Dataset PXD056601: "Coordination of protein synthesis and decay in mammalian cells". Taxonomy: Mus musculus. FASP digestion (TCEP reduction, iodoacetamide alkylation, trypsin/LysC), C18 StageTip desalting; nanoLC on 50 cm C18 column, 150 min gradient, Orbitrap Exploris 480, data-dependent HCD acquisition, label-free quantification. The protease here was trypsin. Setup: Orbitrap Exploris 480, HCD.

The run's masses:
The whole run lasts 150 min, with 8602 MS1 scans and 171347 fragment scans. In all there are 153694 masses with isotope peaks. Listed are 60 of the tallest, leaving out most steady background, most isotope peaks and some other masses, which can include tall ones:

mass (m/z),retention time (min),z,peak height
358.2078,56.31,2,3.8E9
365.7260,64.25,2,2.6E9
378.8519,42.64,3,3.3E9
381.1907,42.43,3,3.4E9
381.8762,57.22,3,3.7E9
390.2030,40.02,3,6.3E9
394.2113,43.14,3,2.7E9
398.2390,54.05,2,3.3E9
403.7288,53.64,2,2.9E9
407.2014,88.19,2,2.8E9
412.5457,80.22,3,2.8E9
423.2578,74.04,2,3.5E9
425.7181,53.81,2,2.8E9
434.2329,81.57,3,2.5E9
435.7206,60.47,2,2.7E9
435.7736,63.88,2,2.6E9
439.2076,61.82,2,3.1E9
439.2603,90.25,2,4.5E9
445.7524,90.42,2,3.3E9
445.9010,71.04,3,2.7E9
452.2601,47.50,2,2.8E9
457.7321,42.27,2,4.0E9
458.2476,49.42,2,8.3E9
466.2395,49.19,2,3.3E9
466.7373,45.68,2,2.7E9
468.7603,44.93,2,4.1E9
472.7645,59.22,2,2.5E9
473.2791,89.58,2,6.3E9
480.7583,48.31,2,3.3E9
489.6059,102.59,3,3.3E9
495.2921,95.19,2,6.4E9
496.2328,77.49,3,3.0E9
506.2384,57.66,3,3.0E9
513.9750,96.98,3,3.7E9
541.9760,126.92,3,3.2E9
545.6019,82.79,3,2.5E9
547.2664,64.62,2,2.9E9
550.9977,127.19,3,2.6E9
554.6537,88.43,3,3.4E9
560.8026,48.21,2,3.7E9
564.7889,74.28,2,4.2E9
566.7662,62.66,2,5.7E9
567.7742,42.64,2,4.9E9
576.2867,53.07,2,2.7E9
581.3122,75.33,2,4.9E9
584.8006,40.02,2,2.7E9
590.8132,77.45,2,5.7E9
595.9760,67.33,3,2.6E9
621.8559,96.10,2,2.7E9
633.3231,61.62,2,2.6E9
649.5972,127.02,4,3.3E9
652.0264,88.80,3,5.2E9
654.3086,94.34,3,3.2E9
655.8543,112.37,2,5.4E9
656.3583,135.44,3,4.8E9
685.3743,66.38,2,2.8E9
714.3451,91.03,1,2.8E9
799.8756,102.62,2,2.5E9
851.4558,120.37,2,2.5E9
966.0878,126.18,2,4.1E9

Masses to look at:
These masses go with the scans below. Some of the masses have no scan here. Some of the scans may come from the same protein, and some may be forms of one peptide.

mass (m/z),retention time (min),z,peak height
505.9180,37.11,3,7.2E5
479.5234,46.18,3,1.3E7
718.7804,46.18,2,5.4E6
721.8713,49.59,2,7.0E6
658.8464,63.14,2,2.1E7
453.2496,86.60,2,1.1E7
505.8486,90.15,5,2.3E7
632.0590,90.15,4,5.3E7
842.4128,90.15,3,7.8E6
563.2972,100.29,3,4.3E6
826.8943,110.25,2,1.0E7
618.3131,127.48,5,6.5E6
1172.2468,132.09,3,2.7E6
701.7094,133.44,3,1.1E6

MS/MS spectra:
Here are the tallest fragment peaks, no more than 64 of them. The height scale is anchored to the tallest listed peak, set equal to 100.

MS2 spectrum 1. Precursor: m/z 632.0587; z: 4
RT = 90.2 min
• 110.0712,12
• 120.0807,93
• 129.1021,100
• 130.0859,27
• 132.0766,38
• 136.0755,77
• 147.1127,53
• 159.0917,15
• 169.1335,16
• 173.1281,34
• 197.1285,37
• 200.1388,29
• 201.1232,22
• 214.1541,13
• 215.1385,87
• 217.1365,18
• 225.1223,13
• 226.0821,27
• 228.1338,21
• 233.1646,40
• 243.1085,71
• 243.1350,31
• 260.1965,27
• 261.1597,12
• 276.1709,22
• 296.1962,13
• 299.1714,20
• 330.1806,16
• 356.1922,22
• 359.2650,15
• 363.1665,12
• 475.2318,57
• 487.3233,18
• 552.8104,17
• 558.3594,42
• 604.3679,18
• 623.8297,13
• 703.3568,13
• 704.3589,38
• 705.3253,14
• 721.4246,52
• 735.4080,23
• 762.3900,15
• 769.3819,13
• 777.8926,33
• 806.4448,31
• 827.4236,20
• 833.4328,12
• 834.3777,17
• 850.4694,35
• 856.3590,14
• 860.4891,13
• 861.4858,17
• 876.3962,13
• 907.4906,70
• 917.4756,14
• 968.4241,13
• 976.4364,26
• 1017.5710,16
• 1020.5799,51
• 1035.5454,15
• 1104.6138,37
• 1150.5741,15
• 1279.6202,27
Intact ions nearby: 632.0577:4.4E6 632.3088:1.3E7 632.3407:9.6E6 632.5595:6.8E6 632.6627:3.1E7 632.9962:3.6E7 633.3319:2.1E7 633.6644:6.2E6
Candidate peptides: {"IFSIIAEGEMHEAIKHEDPC(cam)AK": "90%"}
Fragment matches:
• 110.0712,12 (imm. H)
• 120.0807,93 (imm. F)
• 129.1021,100 (y1-H2O+)
• 130.0859,27 (y1-NH3+)
• 132.0766,38 (unassigned)
• 136.0755,77 (unassigned)
• 147.1127,53 (y1+)
• 159.0917,15 (unassigned)
• 169.1335,16 (unassigned)
• 173.1281,34 (unassigned)
• 197.1285,37 (unassigned)
• 200.1388,29 (y2-H2O+)
• 201.1232,22 (y2-NH3+)
• 214.1541,13 (unassigned)
• 215.1385,87 (unassigned)
• 217.1365,18 (unassigned)
• 225.1223,13 (unassigned)
• 226.0821,27 (unassigned)
• 228.1338,21 (unassigned)
• 233.1646,40 (a2+)
• 243.1085,71 (unassigned)
• 243.1350,31 (unassigned)
• 260.1965,27 (unassigned)
• 261.1597,12 (b2+)
• 276.1709,22 (unassigned)
• 296.1962,13 (unassigned)
• 299.1714,20 (unassigned)
• 330.1806,16 (b3-H2O+)
• 356.1922,22 (unassigned)
• 359.2650,15 (unassigned)
• 363.1665,12 (unassigned)
• 475.2318,57 (y4+)
• 487.3233,18 (unassigned)
• 552.8104,17 (unassigned)
• 558.3594,42 (unassigned)
• 604.3679,18 (unassigned)
• 623.8297,13 (unassigned)
• 703.3568,13 (unassigned)
• 704.3589,38 (unassigned)
• 705.3253,14 (unassigned)
• 721.4246,52 (unassigned)
• 735.4080,23 (unassigned)
• 762.3900,15 (unassigned)
• 769.3819,13 (unassigned)
• 777.8926,33 (unassigned)
• 806.4448,31 (unassigned)
• 827.4236,20 (unassigned)
• 833.4328,12 (unassigned)
• 834.3777,17 (unassigned)
• 850.4694,35 (unassigned)
• 856.3590,14 (y7+)
• 860.4891,13 (unassigned)
• 861.4858,17 (unassigned)
• 876.3962,13 (y15++)
• 907.4906,70 (unassigned)
• 917.4756,14 (unassigned)
• 968.4241,13 (unassigned)
• 976.4364,26 (y17++)
• 1017.5710,16 (unassigned)
• 1020.5799,51 (unassigned)
• 1035.5454,15 (unassigned)
• 1104.6138,37 (unassigned)
• 1150.5741,15 (y10-H2O+)
• 1279.6202,27 (y11-H2O+)
Probably co-isolated: ELVFKEDGQEYAQVIK (3+, m/z 632.66): b2+ 243.1350, y2+ 260.1965, y3+ 359.2650, y4+ 487.3233, y5+ 558.3594, y6+ 721.4246, y7+ 850.4694, y9+ 1035.5454

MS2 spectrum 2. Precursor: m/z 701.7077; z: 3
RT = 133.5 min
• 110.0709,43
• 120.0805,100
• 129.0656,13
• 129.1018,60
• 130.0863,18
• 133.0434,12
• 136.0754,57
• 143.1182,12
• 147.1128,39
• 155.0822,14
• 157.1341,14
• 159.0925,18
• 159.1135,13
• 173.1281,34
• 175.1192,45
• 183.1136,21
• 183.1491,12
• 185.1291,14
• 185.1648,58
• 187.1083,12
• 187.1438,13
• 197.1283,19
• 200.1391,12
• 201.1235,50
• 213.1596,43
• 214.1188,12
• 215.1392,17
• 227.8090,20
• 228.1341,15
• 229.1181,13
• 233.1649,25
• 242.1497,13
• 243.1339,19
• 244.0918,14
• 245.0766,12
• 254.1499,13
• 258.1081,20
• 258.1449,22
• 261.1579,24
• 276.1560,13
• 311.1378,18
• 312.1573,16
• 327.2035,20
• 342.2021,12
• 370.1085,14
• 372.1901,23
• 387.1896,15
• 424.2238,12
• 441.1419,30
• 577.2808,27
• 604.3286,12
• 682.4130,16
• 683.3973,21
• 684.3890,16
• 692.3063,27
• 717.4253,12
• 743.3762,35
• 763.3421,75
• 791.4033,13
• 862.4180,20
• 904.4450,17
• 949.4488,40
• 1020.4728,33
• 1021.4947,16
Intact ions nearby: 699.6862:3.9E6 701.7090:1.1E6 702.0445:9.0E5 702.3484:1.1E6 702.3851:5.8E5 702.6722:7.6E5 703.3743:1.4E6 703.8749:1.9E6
Candidate peptides: {"LVLEQ(deam)VVTSIASVADTAEEK": "75%", "LVLEQVVTSIASVADTAEEK via the M+1 peak": "15%"}
The 1 Da shift has two readings: isotope or deamidation.
Fragment matches under the best match:
• 110.0709,43 (unassigned)
• 120.0805,100 (unassigned)
• 129.0656,13 (unassigned)
• 129.1018,60 (y1-H2O+)
• 130.0863,18 (y1-NH3+)
• 133.0434,12 (unassigned)
• 136.0754,57 (unassigned)
• 143.1182,12 (unassigned)
• 147.1128,39 (y1+)
• 155.0822,14 (unassigned)
• 157.1341,14 (unassigned)
• 159.0925,18 (unassigned)
• 159.1135,13 (unassigned)
• 173.1281,34 (unassigned)
• 175.1192,45 (unassigned)
• 183.1136,21 (unassigned)
• 183.1491,12 (unassigned)
• 185.1291,14 (unassigned)
• 185.1648,58 (a2+)
• 187.1083,12 (unassigned)
• 187.1438,13 (unassigned)
• 197.1283,19 (unassigned)
• 200.1391,12 (unassigned)
• 201.1235,50 (unassigned)
• 213.1596,43 (b2+)
• 214.1188,12 (unassigned)
• 215.1392,17 (unassigned)
• 227.8090,20 (unassigned)
• 228.1341,15 (unassigned)
• 229.1181,13 (unassigned)
• 233.1649,25 (unassigned)
• 242.1497,13 (unassigned)
• 243.1339,19 (unassigned)
• 244.0918,14 (unassigned)
• 245.0766,12 (unassigned)
• 254.1499,13 (unassigned)
• 258.1081,20 (unassigned)
• 258.1449,22 (y2-H2O+)
• 261.1579,24 (unassigned)
• 276.1560,13 (y2+)
• 311.1378,18 (unassigned)
• 312.1573,16 (unassigned)
• 327.2035,20 (unassigned)
• 342.2021,12 (internal-VLE)
• 370.1085,14 (unassigned)
• 372.1901,23 (unassigned)
• 387.1896,15 (y3-H2O+)
• 424.2238,12 (unassigned)
• 441.1419,30 (unassigned)
• 577.2808,27 (y5+)
• 604.3286,12 (unassigned)
• 682.4130,16 (unassigned)
• 683.3973,21 (b6+)
• 684.3890,16 (unassigned)
• 692.3063,27 (y6+)
• 717.4253,12 (unassigned)
• 743.3762,35 (unassigned)
• 763.3421,75 (y7+)
• 791.4033,13 (unassigned)
• 862.4180,20 (y8+)
• 904.4450,17 (unassigned)
• 949.4488,40 (y9+)
• 1020.4728,33 (y10+)
• 1021.4947,16 (unassigned)

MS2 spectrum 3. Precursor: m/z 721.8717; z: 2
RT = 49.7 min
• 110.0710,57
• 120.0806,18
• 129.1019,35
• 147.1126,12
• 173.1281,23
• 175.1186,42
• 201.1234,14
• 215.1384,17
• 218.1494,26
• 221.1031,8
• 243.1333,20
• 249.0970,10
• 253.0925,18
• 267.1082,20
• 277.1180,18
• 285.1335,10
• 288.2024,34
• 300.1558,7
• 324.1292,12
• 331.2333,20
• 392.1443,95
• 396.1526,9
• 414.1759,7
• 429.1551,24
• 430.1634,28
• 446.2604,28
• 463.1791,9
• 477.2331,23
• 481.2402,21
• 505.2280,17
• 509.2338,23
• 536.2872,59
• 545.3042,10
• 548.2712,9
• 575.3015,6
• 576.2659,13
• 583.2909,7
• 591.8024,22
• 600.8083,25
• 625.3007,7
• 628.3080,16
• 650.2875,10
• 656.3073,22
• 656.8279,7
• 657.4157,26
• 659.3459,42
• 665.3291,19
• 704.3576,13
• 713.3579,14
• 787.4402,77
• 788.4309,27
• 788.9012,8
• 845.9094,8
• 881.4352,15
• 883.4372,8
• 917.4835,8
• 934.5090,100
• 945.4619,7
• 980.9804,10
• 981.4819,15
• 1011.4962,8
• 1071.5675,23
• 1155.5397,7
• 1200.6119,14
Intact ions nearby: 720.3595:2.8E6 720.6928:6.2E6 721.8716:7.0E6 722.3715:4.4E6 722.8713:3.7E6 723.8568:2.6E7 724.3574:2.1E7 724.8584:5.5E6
Candidate peptides: {"LEEHFKNQELR": "99%"}
Fragment matches:
• 110.0710,57 (imm. H)
• 120.0806,18 (imm. F)
• 129.1019,35 (unassigned)
• 147.1126,12 (unassigned)
• 173.1281,23 (unassigned)
• 175.1186,42 (y1+)
• 201.1234,14 (unassigned)
• 215.1384,17 (a2+)
• 218.1494,26 (unassigned)
• 221.1031,8 (unassigned)
• 243.1333,20 (b2+)
• 249.0970,10 (internal-EH-H2O)
• 253.0925,18 (unassigned)
• 267.1082,20 (internal-EH)
• 277.1180,18 (unassigned)
• 285.1335,10 (internal-HF)
• 288.2024,34 (y2+)
• 300.1558,7 (unassigned)
• 324.1292,12 (unassigned)
• 331.2333,20 (unassigned)
• 392.1443,95 (unassigned)
• 396.1526,9 (internal-EEH)
• 414.1759,7 (internal-EHF)
• 429.1551,24 (unassigned)
• 430.1634,28 (unassigned)
• 446.2604,28 (unassigned)
• 463.1791,9 (unassigned)
• 477.2331,23 (unassigned)
• 481.2402,21 (a4+)
• 505.2280,17 (unassigned)
• 509.2338,23 (b4+)
• 536.2872,59 (y8++)
• 545.3042,10 (y4+)
• 548.2712,9 (unassigned)
• 575.3015,6 (unassigned)
• 576.2659,13 (unassigned)
• 583.2909,7 (unassigned)
• 591.8024,22 (y9-H2O++)
• 600.8083,25 (y9++)
• 625.3007,7 (unassigned)
• 628.3080,16 (a5+)
• 650.2875,10 (unassigned)
• 656.3073,22 (b5+)
• 656.8279,7 (unassigned)
• 657.4157,26 (unassigned)
• 659.3459,42 (y5+)
• 665.3291,19 (y10++)
• 704.3576,13 (unassigned)
• 713.3579,14 (precursor-NH3++)
• 787.4402,77 (y6+)
• 788.4309,27 (unassigned)
• 788.9012,8 (unassigned)
• 845.9094,8 (unassigned)
• 881.4352,15 (unassigned)
• 883.4372,8 (unassigned)
• 917.4835,8 (y7-NH3+)
• 934.5090,100 (y7+)
• 945.4619,7 (unassigned)
• 980.9804,10 (unassigned)
• 981.4819,15 (unassigned)
• 1011.4962,8 (unassigned)
• 1071.5675,23 (y8+)
• 1155.5397,7 (b9+)
• 1200.6119,14 (y9+)

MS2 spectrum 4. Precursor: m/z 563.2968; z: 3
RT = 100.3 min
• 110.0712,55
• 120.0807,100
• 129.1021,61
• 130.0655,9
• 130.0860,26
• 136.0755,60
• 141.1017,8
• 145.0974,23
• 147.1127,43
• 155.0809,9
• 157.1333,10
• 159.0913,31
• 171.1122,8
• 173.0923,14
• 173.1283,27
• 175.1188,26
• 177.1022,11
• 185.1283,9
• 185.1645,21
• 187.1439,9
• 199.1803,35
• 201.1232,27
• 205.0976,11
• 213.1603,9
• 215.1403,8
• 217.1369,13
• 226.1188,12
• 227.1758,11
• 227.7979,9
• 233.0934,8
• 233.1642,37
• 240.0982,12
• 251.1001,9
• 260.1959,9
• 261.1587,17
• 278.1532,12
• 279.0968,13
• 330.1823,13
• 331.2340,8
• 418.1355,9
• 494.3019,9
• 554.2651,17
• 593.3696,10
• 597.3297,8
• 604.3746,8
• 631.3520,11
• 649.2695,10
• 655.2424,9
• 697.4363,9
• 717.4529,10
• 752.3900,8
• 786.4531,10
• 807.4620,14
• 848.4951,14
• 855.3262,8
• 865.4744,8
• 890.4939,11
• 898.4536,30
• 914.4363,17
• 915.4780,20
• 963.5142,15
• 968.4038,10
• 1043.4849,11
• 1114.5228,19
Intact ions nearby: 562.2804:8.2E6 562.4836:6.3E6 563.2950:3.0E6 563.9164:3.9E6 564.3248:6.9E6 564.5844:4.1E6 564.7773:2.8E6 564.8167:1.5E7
Candidate peptides: {"IFSIIAEGEMHEAIK": "99%"}
Fragment matches:
• 110.0712,55 (imm. H)
• 120.0807,100 (imm. F)
• 129.1021,61 (y1-H2O+)
• 130.0655,9 (unassigned)
• 130.0860,26 (y1-NH3+)
• 136.0755,60 (unassigned)
• 141.1017,8 (unassigned)
• 145.0974,23 (unassigned)
• 147.1127,43 (y1+)
• 155.0809,9 (unassigned)
• 157.1333,10 (unassigned)
• 159.0913,31 (unassigned)
• 171.1122,8 (unassigned)
• 173.0923,14 (unassigned)
• 173.1283,27 (unassigned)
• 175.1188,26 (unassigned)
• 177.1022,11 (unassigned)
• 185.1283,9 (unassigned)
• 185.1645,21 (unassigned)
• 187.1439,9 (unassigned)
• 199.1803,35 (unassigned)
• 201.1232,27 (unassigned)
• 205.0976,11 (unassigned)
• 213.1603,9 (unassigned)
• 215.1403,8 (unassigned)
• 217.1369,13 (unassigned)
• 226.1188,12 (unassigned)
• 227.1758,11 (unassigned)
• 227.7979,9 (unassigned)
• 233.0934,8 (unassigned)
• 233.1642,37 (a2+)
• 240.0982,12 (unassigned)
• 251.1001,9 (unassigned)
• 260.1959,9 (y2+)
• 261.1587,17 (b2+)
• 278.1532,12 (unassigned)
• 279.0968,13 (unassigned)
• 330.1823,13 (b3-H2O+)
• 331.2340,8 (y3+)
• 418.1355,9 (unassigned)
• 494.3019,9 (unassigned)
• 554.2651,17 (unassigned)
• 593.3696,10 (unassigned)
• 597.3297,8 (y5+)
• 604.3746,8 (unassigned)
• 631.3520,11 (unassigned)
• 649.2695,10 (unassigned)
• 655.2424,9 (unassigned)
• 697.4363,9 (unassigned)
• 717.4529,10 (unassigned)
• 752.3900,8 (unassigned)
• 786.4531,10 (unassigned)
• 807.4620,14 (unassigned)
• 848.4951,14 (unassigned)
• 855.3262,8 (unassigned)
• 865.4744,8 (unassigned)
• 890.4939,11 (unassigned)
• 898.4536,30 (unassigned)
• 914.4363,17 (y8+)
• 915.4780,20 (unassigned)
• 963.5142,15 (unassigned)
• 968.4038,10 (unassigned)
• 1043.4849,11 (y9+)
• 1114.5228,19 (y10+)

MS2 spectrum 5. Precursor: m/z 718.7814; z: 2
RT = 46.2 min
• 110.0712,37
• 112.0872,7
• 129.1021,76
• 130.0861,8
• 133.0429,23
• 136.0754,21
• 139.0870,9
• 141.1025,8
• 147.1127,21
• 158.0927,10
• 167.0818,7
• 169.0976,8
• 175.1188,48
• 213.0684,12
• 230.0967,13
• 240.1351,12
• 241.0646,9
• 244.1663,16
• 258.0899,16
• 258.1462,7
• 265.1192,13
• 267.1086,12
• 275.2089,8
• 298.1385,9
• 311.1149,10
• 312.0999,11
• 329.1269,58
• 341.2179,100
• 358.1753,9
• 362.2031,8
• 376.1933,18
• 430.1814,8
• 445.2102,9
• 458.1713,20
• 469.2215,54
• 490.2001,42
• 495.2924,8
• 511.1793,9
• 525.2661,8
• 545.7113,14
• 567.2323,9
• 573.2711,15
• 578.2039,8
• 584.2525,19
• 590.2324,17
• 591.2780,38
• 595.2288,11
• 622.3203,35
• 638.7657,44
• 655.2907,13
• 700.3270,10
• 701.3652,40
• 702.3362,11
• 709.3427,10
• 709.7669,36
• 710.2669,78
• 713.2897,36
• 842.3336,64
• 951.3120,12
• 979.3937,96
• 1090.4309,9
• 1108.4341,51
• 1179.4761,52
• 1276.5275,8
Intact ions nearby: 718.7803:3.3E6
Candidate peptides: {"C(cam)PAEHEEDMYR": "99%"}
Fragment matches:
• 110.0712,37 (imm. H)
• 112.0872,7 (imm. R-NH3)
• 129.1021,76 (unassigned)
• 130.0861,8 (unassigned)
• 133.0429,23 (a1+)
• 136.0754,21 (imm. Y)
• 139.0870,9 (unassigned)
• 141.1025,8 (internal-PA-CO)
• 147.1127,21 (unassigned)
• 158.0927,10 (y1-NH3+)
• 167.0818,7 (unassigned)
• 169.0976,8 (internal-PA)
• 175.1188,48 (y1+)
• 213.0684,12 (unassigned)
• 230.0967,13 (a2+)
• 240.1351,12 (unassigned)
• 241.0646,9 (unassigned)
• 244.1663,16 (unassigned)
• 258.0899,16 (b2+)
• 258.1462,7 (unassigned)
• 265.1192,13 (unassigned)
• 267.1086,12 (internal-EH)
• 275.2089,8 (unassigned)
• 298.1385,9 (internal-PAE)
• 311.1149,10 (b3-H2O+)
• 312.0999,11 (unassigned)
• 329.1269,58 (b3+)
• 341.2179,100 (unassigned)
• 358.1753,9 (unassigned)
• 362.2031,8 (unassigned)
• 376.1933,18 (unassigned)
• 430.1814,8 (unassigned)
• 445.2102,9 (unassigned)
• 458.1713,20 (b4+)
• 469.2215,54 (y3+)
• 490.2001,42 (y7++)
• 495.2924,8 (unassigned)
• 511.1793,9 (internal-HEED)
• 525.2661,8 (unassigned)
• 545.7113,14 (y8-H2O++)
• 567.2323,9 (a5+)
• 573.2711,15 (unassigned)
• 578.2039,8 (unassigned)
• 584.2525,19 (y4+)
• 590.2324,17 (unassigned)
• 591.2780,38 (unassigned)
• 595.2288,11 (b5+)
• 622.3203,35 (unassigned)
• 638.7657,44 (y10++)
• 655.2907,13 (unassigned)
• 700.3270,10 (unassigned)
• 701.3652,40 (unassigned)
• 702.3362,11 (unassigned)
• 709.3427,10 (unassigned)
• 709.7669,36 (unassigned)
• 710.2669,78 (precursor-NH3++)
• 713.2897,36 (y5+)
• 842.3336,64 (y6+)
• 951.3120,12 (unassigned)
• 979.3937,96 (y7+)
• 1090.4309,9 (y8-H2O+)
• 1108.4341,51 (y8+)
• 1179.4761,52 (y9+)
• 1276.5275,8 (y10+)

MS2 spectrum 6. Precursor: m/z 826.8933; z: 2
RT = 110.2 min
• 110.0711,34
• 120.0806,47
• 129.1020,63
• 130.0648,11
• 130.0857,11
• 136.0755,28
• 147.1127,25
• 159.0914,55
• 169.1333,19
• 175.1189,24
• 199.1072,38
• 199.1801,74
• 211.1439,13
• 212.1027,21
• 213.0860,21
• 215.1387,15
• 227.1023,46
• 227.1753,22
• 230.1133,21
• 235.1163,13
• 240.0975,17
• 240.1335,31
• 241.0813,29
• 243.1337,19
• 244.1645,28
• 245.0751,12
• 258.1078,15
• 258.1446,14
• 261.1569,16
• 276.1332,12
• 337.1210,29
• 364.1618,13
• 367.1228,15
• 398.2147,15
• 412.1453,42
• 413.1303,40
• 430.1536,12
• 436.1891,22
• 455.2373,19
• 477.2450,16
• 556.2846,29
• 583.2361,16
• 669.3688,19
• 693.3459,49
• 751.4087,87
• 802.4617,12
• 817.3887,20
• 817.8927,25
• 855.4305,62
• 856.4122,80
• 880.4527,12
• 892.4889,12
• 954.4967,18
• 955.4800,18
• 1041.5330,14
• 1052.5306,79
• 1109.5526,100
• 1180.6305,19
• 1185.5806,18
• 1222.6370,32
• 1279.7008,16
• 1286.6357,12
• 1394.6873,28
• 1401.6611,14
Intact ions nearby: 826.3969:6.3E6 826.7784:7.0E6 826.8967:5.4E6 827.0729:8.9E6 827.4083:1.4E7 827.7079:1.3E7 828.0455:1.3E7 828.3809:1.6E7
Candidate peptides: not identified
Seems to contain ions of: EKFGAVFLWDTGSSVGEITGHNK (3+, m/z 827.08): y1+ 147.1127, b2+ 258.1446, y2+ 261.1569, y3+ 398.2147, y4+ 455.2373, y5+ 556.2846, y6+ 669.3688, y8+ 855.4305, b8+ 892.4889, y9+ 954.4967, y10+ 1041.5330, y12+ 1185.5806, y13+ 1286.6357, y14+ 1401.6611

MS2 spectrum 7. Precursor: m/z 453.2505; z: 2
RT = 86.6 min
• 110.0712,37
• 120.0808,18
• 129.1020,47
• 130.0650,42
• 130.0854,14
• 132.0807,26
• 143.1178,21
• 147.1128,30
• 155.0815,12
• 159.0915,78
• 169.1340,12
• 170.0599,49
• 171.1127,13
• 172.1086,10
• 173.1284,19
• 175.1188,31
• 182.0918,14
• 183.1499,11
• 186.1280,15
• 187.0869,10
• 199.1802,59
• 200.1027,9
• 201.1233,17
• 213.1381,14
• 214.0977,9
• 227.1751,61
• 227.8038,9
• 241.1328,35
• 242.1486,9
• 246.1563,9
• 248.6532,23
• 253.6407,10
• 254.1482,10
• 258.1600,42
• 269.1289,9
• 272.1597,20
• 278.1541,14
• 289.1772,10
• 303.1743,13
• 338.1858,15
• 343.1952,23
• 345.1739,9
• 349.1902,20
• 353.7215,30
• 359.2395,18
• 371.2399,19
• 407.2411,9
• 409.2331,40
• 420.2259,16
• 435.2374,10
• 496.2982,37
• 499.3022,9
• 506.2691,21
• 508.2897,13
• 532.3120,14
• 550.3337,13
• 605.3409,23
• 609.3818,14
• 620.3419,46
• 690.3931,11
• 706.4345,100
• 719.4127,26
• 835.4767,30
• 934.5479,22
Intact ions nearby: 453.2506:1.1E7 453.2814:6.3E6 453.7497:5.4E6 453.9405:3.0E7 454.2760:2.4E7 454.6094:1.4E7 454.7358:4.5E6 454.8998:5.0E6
Candidate peptides: {"WVSLAAMK": "99%"}
Fragment matches:
• 110.0712,37 (unassigned)
• 120.0808,18 (unassigned)
• 129.1020,47 (y1-H2O+)
• 130.0650,42 (unassigned)
• 130.0854,14 (y1-NH3+)
• 132.0807,26 (unassigned)
• 143.1178,21 (unassigned)
• 147.1128,30 (y1+)
• 155.0815,12 (unassigned)
• 159.0915,78 (imm. W)
• 169.1340,12 (unassigned)
• 170.0599,49 (unassigned)
• 171.1127,13 (unassigned)
• 172.1086,10 (unassigned)
• 173.1284,19 (unassigned)
• 175.1188,31 (unassigned)
• 182.0918,14 (unassigned)
• 183.1499,11 (unassigned)
• 186.1280,15 (unassigned)
• 187.0869,10 (unassigned)
• 199.1802,59 (unassigned)
• 200.1027,9 (unassigned)
• 201.1233,17 (unassigned)
• 213.1381,14 (unassigned)
• 214.0977,9 (unassigned)
• 227.1751,61 (unassigned)
• 227.8038,9 (unassigned)
• 241.1328,35 (unassigned)
• 242.1486,9 (unassigned)
• 246.1563,9 (unassigned)
• 248.6532,23 (unassigned)
• 253.6407,10 (unassigned)
• 254.1482,10 (unassigned)
• 258.1600,42 (a2+)
• 269.1289,9 (unassigned)
• 272.1597,20 (unassigned)
• 278.1541,14 (y2+)
• 289.1772,10 (unassigned)
• 303.1743,13 (unassigned)
• 338.1858,15 (unassigned)
• 343.1952,23 (unassigned)
• 345.1739,9 (unassigned)
• 349.1902,20 (y3+)
• 353.7215,30 (unassigned)
• 359.2395,18 (unassigned)
• 371.2399,19 (unassigned)
• 407.2411,9 (unassigned)
• 409.2331,40 (unassigned)
• 420.2259,16 (y4+)
• 435.2374,10 (unassigned)
• 496.2982,37 (unassigned)
• 499.3022,9 (unassigned)
• 506.2691,21 (unassigned)
• 508.2897,13 (unassigned)
• 532.3120,14 (unassigned)
• 550.3337,13 (unassigned)
• 605.3409,23 (unassigned)
• 609.3818,14 (unassigned)
• 620.3419,46 (y6+)
• 690.3931,11 (unassigned)
• 706.4345,100 (unassigned)
• 719.4127,26 (y7+)
• 835.4767,30 (unassigned)
• 934.5479,22 (unassigned)
Probably co-isolated: LLQAVEPIHLAR (3+, m/z 453.94): y1+ 175.1188, b2+ 227.1751, y2+ 246.1563, y3+ 359.2395, y4+ 496.2982, y5+ 609.3818, y6+ 706.4345, y7+ 835.4767, y8+ 934.5479

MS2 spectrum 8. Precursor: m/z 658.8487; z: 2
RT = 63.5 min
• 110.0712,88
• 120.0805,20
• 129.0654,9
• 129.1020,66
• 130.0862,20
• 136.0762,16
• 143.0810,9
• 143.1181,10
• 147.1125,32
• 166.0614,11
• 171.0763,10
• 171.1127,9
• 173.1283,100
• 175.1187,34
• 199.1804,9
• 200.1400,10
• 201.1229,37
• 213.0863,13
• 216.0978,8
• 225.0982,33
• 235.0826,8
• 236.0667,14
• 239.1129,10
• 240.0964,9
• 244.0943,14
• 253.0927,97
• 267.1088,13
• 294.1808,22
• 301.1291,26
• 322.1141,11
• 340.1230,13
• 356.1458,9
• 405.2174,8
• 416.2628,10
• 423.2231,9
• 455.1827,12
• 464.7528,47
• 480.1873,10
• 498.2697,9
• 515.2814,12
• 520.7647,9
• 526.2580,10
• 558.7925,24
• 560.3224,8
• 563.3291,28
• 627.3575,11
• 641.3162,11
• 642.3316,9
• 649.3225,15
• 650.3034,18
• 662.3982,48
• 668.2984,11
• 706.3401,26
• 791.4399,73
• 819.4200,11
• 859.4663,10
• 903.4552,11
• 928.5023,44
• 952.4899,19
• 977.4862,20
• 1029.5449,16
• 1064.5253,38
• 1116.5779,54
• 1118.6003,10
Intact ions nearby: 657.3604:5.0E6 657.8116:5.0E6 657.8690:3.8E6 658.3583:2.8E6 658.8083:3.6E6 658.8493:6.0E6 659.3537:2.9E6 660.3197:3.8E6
Candidate peptides: {"TVSTHEVFLQR": "99%"}
Fragment matches:
• 110.0712,88 (imm. H)
• 120.0805,20 (imm. F)
• 129.0654,9 (unassigned)
• 129.1020,66 (unassigned)
• 130.0862,20 (unassigned)
• 136.0762,16 (unassigned)
• 143.0810,9 (unassigned)
• 143.1181,10 (unassigned)
• 147.1125,32 (unassigned)
• 166.0614,11 (unassigned)
• 171.0763,10 (unassigned)
• 171.1127,9 (unassigned)
• 173.1283,100 (a2+)
• 175.1187,34 (y1+)
• 199.1804,9 (unassigned)
• 200.1400,10 (unassigned)
• 201.1229,37 (b2+)
• 213.0863,13 (unassigned)
• 216.0978,8 (unassigned)
• 225.0982,33 (unassigned)
• 235.0826,8 (unassigned)
• 236.0667,14 (unassigned)
• 239.1129,10 (internal-TH)
• 240.0964,9 (unassigned)
• 244.0943,14 (unassigned)
• 253.0927,97 (unassigned)
• 267.1088,13 (internal-HE)
• 294.1808,22 (unassigned)
• 301.1291,26 (unassigned)
• 322.1141,11 (unassigned)
• 340.1230,13 (unassigned)
• 356.1458,9 (unassigned)
• 405.2174,8 (unassigned)
• 416.2628,10 (y3+)
• 423.2231,9 (unassigned)
• 455.1827,12 (unassigned)
• 464.7528,47 (y7++)
• 480.1873,10 (unassigned)
• 498.2697,9 (a5+)
• 515.2814,12 (y8++)
• 520.7647,9 (unassigned)
• 526.2580,10 (b5+)
• 558.7925,24 (y9++)
• 560.3224,8 (unassigned)
• 563.3291,28 (y4+)
• 627.3575,11 (unassigned)
• 641.3162,11 (unassigned)
• 642.3316,9 (unassigned)
• 649.3225,15 (unassigned)
• 650.3034,18 (unassigned)
• 662.3982,48 (y5+)
• 668.2984,11 (unassigned)
• 706.3401,26 (unassigned)
• 791.4399,73 (y6+)
• 819.4200,11 (unassigned)
• 859.4663,10 (unassigned)
• 903.4552,11 (unassigned)
• 928.5023,44 (y7+)
• 952.4899,19 (unassigned)
• 977.4862,20 (unassigned)
• 1029.5449,16 (y8+)
• 1064.5253,38 (unassigned)
• 1116.5779,54 (y9+)
• 1118.6003,10 (unassigned)

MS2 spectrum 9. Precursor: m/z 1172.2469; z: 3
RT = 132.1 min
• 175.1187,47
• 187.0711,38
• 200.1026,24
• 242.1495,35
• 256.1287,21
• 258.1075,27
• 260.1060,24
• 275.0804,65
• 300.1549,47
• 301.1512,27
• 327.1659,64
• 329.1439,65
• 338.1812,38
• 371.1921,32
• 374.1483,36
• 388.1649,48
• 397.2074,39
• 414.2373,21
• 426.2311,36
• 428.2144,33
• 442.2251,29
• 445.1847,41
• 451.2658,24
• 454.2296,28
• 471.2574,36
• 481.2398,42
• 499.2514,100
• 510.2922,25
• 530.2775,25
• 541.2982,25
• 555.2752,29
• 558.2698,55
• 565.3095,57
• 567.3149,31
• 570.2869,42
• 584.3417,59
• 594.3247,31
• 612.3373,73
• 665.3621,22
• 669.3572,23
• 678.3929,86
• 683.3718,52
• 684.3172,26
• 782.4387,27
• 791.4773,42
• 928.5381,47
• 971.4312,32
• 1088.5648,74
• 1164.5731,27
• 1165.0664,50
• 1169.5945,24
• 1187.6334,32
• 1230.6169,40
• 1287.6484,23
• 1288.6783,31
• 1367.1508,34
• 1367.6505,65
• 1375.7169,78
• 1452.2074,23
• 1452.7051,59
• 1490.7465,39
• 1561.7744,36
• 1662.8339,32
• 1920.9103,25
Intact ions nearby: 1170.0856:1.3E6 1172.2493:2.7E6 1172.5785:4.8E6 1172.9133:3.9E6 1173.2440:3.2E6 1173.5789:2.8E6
Candidate peptides: {"AAGELGIAVC(cam)NIPSAAVEETADSTVC(cam)HILNLYR": "99%"}
Fragment matches:
• 175.1187,47 (y1+)
• 187.0711,38 (internal-GE)
• 200.1026,24 (b3+)
• 242.1495,35 (internal-GIA)
• 256.1287,21 (internal-PSA)
• 258.1075,27 (internal-AGE)
• 260.1060,24 (internal-VC(cam))
• 275.0804,65 (internal-C(cam)N)
• 300.1549,47 (internal-GEL)
• 301.1512,27 (a4+)
• 327.1659,64 (internal-PSAA)
• 329.1439,65 (b4+)
• 338.1812,38 (y2+)
• 371.1921,32 (internal-AGEL)
• 374.1483,36 (internal-VC(cam)N)
• 388.1649,48 (internal-C(cam)NI)
• 397.2074,39 (unassigned)
• 414.2373,21 (a5+)
• 426.2311,36 (internal-PSAAV)
• 428.2144,33 (unassigned)
• 442.2251,29 (b5+)
• 445.1847,41 (internal-AVC(cam)N)
• 451.2658,24 (y3+)
• 454.2296,28 (unassigned)
• 471.2574,36 (a6+)
• 481.2398,42 (b6-H2O+)
• 499.2514,100 (b6+)
• 510.2922,25 (unassigned)
• 530.2775,25 (unassigned)
• 541.2982,25 (unassigned)
• 555.2752,29 (internal-PSAAVE)
• 558.2698,55 (unassigned)
• 565.3095,57 (y4+)
• 567.3149,31 (unassigned)
• 570.2869,42 (unassigned)
• 584.3417,59 (a7+)
• 594.3247,31 (y9++)
• 612.3373,73 (b7+)
• 665.3621,22 (b8-H2O+)
• 669.3572,23 (unassigned)
• 678.3929,86 (y5+)
• 683.3718,52 (b8+)
• 684.3172,26 (unassigned)
• 782.4387,27 (b9+)
• 791.4773,42 (y6+)
• 928.5381,47 (y7+)
• 971.4312,32 (unassigned)
• 1088.5648,74 (y8+)
• 1164.5731,27 (y21-H2O++)
• 1165.0664,50 (y21-NH3++)
• 1169.5945,24 (b12+)
• 1187.6334,32 (y9+)
• 1230.6169,40 (unassigned)
• 1287.6484,23 (unassigned)
• 1288.6783,31 (y10+)
• 1367.1508,34 (y24++)
• 1367.6505,65 (y24++ M+1)
• 1375.7169,78 (y11+)
• 1452.2074,23 (y26++)
• 1452.7051,59 (y26++ M+1)
• 1490.7465,39 (y12+)
• 1561.7744,36 (y13+)
• 1662.8339,32 (y14+)
• 1920.9103,25 (y16+)

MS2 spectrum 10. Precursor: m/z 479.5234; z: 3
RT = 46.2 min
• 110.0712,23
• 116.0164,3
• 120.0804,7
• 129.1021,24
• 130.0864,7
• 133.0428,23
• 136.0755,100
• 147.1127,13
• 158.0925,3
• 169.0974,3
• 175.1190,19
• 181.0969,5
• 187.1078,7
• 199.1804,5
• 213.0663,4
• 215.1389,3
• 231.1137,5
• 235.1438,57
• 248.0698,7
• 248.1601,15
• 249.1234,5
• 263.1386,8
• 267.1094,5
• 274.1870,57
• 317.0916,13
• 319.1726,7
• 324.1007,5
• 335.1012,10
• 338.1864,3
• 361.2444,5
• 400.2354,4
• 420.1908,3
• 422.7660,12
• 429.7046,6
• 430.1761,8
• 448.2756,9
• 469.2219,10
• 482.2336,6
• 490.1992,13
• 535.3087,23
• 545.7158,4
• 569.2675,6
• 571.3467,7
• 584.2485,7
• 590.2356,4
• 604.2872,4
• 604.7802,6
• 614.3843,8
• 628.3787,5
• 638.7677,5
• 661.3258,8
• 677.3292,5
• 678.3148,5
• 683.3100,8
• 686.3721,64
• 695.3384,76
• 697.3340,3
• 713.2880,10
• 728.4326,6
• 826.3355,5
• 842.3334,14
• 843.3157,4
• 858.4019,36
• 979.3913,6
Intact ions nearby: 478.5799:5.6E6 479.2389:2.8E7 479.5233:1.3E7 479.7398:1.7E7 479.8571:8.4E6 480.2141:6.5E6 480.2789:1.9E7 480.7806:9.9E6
The same neutral mass as scan 5, at another charge and at about the same time. Shared peaks include scan 5's y1+, y3+, y4+, y5+, y6+, y7+, y7++ and y10++.
Candidate peptides: {"C(cam)PAEHEEDMYR": "99%"}
Fragment matches:
• 110.0712,23 (imm. H)
• 116.0164,3 (unassigned)
• 120.0804,7 (unassigned)
• 129.1021,24 (unassigned)
• 130.0864,7 (unassigned)
• 133.0428,23 (a1+)
• 136.0755,100 (imm. Y)
• 147.1127,13 (unassigned)
• 158.0925,3 (y1-NH3+)
• 169.0974,3 (unassigned)
• 175.1190,19 (y1+)
• 181.0969,5 (unassigned)
• 187.1078,7 (unassigned)
• 199.1804,5 (unassigned)
• 213.0663,4 (unassigned)
• 215.1389,3 (unassigned)
• 231.1137,5 (unassigned)
• 235.1438,57 (unassigned)
• 248.0698,7 (unassigned)
• 248.1601,15 (unassigned)
• 249.1234,5 (unassigned)
• 263.1386,8 (unassigned)
• 267.1094,5 (unassigned)
• 274.1870,57 (unassigned)
• 317.0916,13 (unassigned)
• 319.1726,7 (unassigned)
• 324.1007,5 (unassigned)
• 335.1012,10 (unassigned)
• 338.1864,3 (unassigned)
• 361.2444,5 (unassigned)
• 400.2354,4 (unassigned)
• 420.1908,3 (unassigned)
• 422.7660,12 (unassigned)
• 429.7046,6 (unassigned)
• 430.1761,8 (unassigned)
• 448.2756,9 (unassigned)
• 469.2219,10 (y3+)
• 482.2336,6 (unassigned)
• 490.1992,13 (y7++)
• 535.3087,23 (unassigned)
• 545.7158,4 (y8-H2O++)
• 569.2675,6 (unassigned)
• 571.3467,7 (unassigned)
• 584.2485,7 (y4+)
• 590.2356,4 (y9++)
• 604.2872,4 (unassigned)
• 604.7802,6 (unassigned)
• 614.3843,8 (unassigned)
• 628.3787,5 (unassigned)
• 638.7677,5 (y10++)
• 661.3258,8 (unassigned)
• 677.3292,5 (unassigned)
• 678.3148,5 (unassigned)
• 683.3100,8 (unassigned)
• 686.3721,64 (unassigned)
• 695.3384,76 (unassigned)
• 697.3340,3 (unassigned)
• 713.2880,10 (y5+)
• 728.4326,6 (unassigned)
• 826.3355,5 (unassigned)
• 842.3334,14 (y6+)
• 843.3157,4 (unassigned)
• 858.4019,36 (unassigned)
• 979.3913,6 (y7+)
Probably co-isolated: VYC(cam)SSITK (2+, m/z 479.24): y1+ 147.1127, y2+ 248.1601, b2+ 263.1386, y3+ 361.2444, y4+ 448.2756, y5+ 535.3087, y6+ 695.3384, y7+ 858.4019

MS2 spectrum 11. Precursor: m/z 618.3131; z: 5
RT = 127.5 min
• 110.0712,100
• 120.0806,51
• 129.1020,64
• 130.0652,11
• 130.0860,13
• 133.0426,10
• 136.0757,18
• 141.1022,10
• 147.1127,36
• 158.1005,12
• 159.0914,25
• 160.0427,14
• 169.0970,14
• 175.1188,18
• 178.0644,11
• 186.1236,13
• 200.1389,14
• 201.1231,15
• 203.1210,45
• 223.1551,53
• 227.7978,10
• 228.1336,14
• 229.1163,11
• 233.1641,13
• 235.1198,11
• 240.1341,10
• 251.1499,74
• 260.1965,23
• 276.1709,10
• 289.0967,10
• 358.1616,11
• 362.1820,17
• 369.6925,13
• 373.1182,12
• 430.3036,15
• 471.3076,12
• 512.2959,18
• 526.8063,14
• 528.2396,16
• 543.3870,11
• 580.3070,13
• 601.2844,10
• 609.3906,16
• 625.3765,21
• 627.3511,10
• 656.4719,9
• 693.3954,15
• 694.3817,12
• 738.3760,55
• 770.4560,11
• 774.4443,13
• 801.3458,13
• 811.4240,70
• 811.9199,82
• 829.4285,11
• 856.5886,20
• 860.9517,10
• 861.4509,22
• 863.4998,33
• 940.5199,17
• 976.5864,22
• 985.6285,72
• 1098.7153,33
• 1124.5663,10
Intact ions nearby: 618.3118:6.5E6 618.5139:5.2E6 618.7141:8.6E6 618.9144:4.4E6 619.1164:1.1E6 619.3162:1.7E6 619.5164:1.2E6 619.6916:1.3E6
Candidate peptides: {"FKPDC(cam)VNVEEVLPHWLSWLPLHEDK": "90%"}
Fragment matches:
• 110.0712,100 (imm. H)
• 120.0806,51 (imm. F)
• 129.1020,64 (y1-H2O+)
• 130.0652,11 (unassigned)
• 130.0860,13 (y1-NH3+)
• 133.0426,10 (imm. C(cam))
• 136.0757,18 (unassigned)
• 141.1022,10 (unassigned)
• 147.1127,36 (y1+)
• 158.1005,12 (unassigned)
• 159.0914,25 (imm. W)
• 160.0427,14 (unassigned)
• 169.0970,14 (unassigned)
• 175.1188,18 (unassigned)
• 178.0644,11 (unassigned)
• 186.1236,13 (unassigned)
• 200.1389,14 (unassigned)
• 201.1231,15 (unassigned)
• 203.1210,45 (unassigned)
• 223.1551,53 (unassigned)
• 227.7978,10 (unassigned)
• 228.1336,14 (unassigned)
• 229.1163,11 (unassigned)
• 233.1641,13 (unassigned)
• 235.1198,11 (unassigned)
• 240.1341,10 (unassigned)
• 251.1499,74 (unassigned)
• 260.1965,23 (unassigned)
• 276.1709,10 (b2+)
• 289.0967,10 (unassigned)
• 358.1616,11 (internal-VEE)
• 362.1820,17 (unassigned)
• 369.6925,13 (y6++)
• 373.1182,12 (internal-PDC(cam))
• 430.3036,15 (unassigned)
• 471.3076,12 (unassigned)
• 512.2959,18 (unassigned)
• 526.8063,14 (unassigned)
• 528.2396,16 (y4+)
• 543.3870,11 (unassigned)
• 580.3070,13 (unassigned)
• 601.2844,10 (unassigned)
• 609.3906,16 (unassigned)
• 625.3765,21 (unassigned)
• 627.3511,10 (unassigned)
• 656.4719,9 (unassigned)
• 693.3954,15 (unassigned)
• 694.3817,12 (unassigned)
• 738.3760,55 (y6+)
• 770.4560,11 (unassigned)
• 774.4443,13 (unassigned)
• 801.3458,13 (unassigned)
• 811.4240,70 (unassigned)
• 811.9199,82 (unassigned)
• 829.4285,11 (y13++)
• 856.5886,20 (unassigned)
• 860.9517,10 (unassigned)
• 861.4509,22 (unassigned)
• 863.4998,33 (unassigned)
• 940.5199,17 (unassigned)
• 976.5864,22 (unassigned)
• 985.6285,72 (unassigned)
• 1098.7153,33 (unassigned)
• 1124.5663,10 (y9+)

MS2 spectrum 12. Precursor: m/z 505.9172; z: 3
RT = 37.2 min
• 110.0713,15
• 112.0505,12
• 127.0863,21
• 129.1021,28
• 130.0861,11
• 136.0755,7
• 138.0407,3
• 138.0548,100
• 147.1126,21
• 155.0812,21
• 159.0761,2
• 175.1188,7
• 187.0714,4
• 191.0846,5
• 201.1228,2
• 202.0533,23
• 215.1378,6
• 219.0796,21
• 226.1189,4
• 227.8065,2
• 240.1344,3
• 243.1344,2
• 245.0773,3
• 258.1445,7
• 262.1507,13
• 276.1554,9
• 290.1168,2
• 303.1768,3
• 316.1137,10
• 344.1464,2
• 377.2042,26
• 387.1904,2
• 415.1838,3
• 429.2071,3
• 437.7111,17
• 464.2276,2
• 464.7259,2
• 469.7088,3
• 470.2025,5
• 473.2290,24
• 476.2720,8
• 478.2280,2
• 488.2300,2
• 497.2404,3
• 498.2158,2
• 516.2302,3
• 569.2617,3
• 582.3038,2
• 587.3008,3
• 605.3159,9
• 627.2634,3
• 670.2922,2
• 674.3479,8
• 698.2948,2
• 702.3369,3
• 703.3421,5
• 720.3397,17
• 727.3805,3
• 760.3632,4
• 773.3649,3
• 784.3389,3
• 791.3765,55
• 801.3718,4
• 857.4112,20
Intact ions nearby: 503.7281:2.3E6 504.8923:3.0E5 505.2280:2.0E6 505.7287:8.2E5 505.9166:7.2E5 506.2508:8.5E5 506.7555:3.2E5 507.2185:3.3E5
Candidate peptides: {"DPQLESNLSQAASR": "65%"}
Fragment matches:
• 110.0713,15 (unassigned)
• 112.0505,12 (unassigned)
• 127.0863,21 (unassigned)
• 129.1021,28 (unassigned)
• 130.0861,11 (unassigned)
• 136.0755,7 (unassigned)
• 138.0407,3 (unassigned)
• 138.0548,100 (unassigned)
• 147.1126,21 (unassigned)
• 155.0812,21 (unassigned)
• 159.0761,2 (unassigned)
• 175.1188,7 (y1+)
• 187.0714,4 (unassigned)
• 191.0846,5 (unassigned)
• 201.1228,2 (unassigned)
• 202.0533,23 (unassigned)
• 215.1378,6 (unassigned)
• 219.0796,21 (unassigned)
• 226.1189,4 (unassigned)
• 227.8065,2 (unassigned)
• 240.1344,3 (unassigned)
• 243.1344,2 (unassigned)
• 245.0773,3 (unassigned)
• 258.1445,7 (unassigned)
• 262.1507,13 (y2+)
• 276.1554,9 (unassigned)
• 290.1168,2 (unassigned)
• 303.1768,3 (unassigned)
• 316.1137,10 (unassigned)
• 344.1464,2 (unassigned)
• 377.2042,26 (unassigned)
• 387.1904,2 (unassigned)
• 415.1838,3 (unassigned)
• 429.2071,3 (unassigned)
• 437.7111,17 (unassigned)
• 464.2276,2 (unassigned)
• 464.7259,2 (unassigned)
• 469.7088,3 (unassigned)
• 470.2025,5 (unassigned)
• 473.2290,24 (unassigned)
• 476.2720,8 (unassigned)
• 478.2280,2 (unassigned)
• 488.2300,2 (unassigned)
• 497.2404,3 (unassigned)
• 498.2158,2 (unassigned)
• 516.2302,3 (unassigned)
• 569.2617,3 (unassigned)
• 582.3038,2 (unassigned)
• 587.3008,3 (unassigned)
• 605.3159,9 (unassigned)
• 627.2634,3 (unassigned)
• 670.2922,2 (b6+)
• 674.3479,8 (unassigned)
• 698.2948,2 (unassigned)
• 702.3369,3 (unassigned)
• 703.3421,5 (unassigned)
• 720.3397,17 (unassigned)
• 727.3805,3 (unassigned)
• 760.3632,4 (unassigned)
• 773.3649,3 (unassigned)
• 784.3389,3 (b7+)
• 791.3765,55 (unassigned)
• 801.3718,4 (unassigned)
• 857.4112,20 (unassigned)
Probably co-isolated: AM(ox)ADEVTEK (2+, m/z 505.23): y1+ 147.1126, b2+ 219.0796, y2+ 276.1554, b3+ 290.1168, y3+ 377.2042, y4+ 476.2720, y5+ 605.3159, y6+ 720.3397, y7+ 791.3765

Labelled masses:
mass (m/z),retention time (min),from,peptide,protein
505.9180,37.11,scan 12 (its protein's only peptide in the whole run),DPQLESNLSQAASR (uncertain),"Evpl, if the peptide is right (rests on one peptide)"
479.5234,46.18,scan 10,C(cam)PAEHEEDMYR,Otulin
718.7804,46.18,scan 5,C(cam)PAEHEEDMYR,Otulin
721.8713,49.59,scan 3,LEEHFKNQELR,Ipo5
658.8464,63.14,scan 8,TVSTHEVFLQR,Snx5
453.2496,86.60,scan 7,WVSLAAMK,Otulin
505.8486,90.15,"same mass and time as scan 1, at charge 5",IFSIIAEGEMHEAIKHEDPC(cam)AK,Ipo5
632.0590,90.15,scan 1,IFSIIAEGEMHEAIKHEDPC(cam)AK,Ipo5
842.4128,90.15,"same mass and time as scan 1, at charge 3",IFSIIAEGEMHEAIKHEDPC(cam)AK,Ipo5
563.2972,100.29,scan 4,IFSIIAEGEMHEAIK,Ipo5
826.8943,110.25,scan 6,no label,-
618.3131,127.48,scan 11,FKPDC(cam)VNVEEVLPHWLSWLPLHEDK,Ipo5
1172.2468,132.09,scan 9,AAGELGIAVC(cam)NIPSAAVEETADSTVC(cam)HILNLYR,Ctbp2
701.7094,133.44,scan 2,LVLEQ(deam)VVTSIASVADTAEEK (uncertain),Ipo5

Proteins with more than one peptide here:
- Scans 1, 2, 3, 4 and 11: 5 peptides of Importin-5 (Ipo5, Q8BKC5). These scans cover residues 507-526, 801-811, 982-1006 and 1038-1059 of its 1097 residues.
- Scans 5, 7 and 10: 2 peptides of Ubiquitin thioesterase otulin (Otulin, Q3UCV8). These scans cover residues 47-57 and 199-206 of its 352 residues.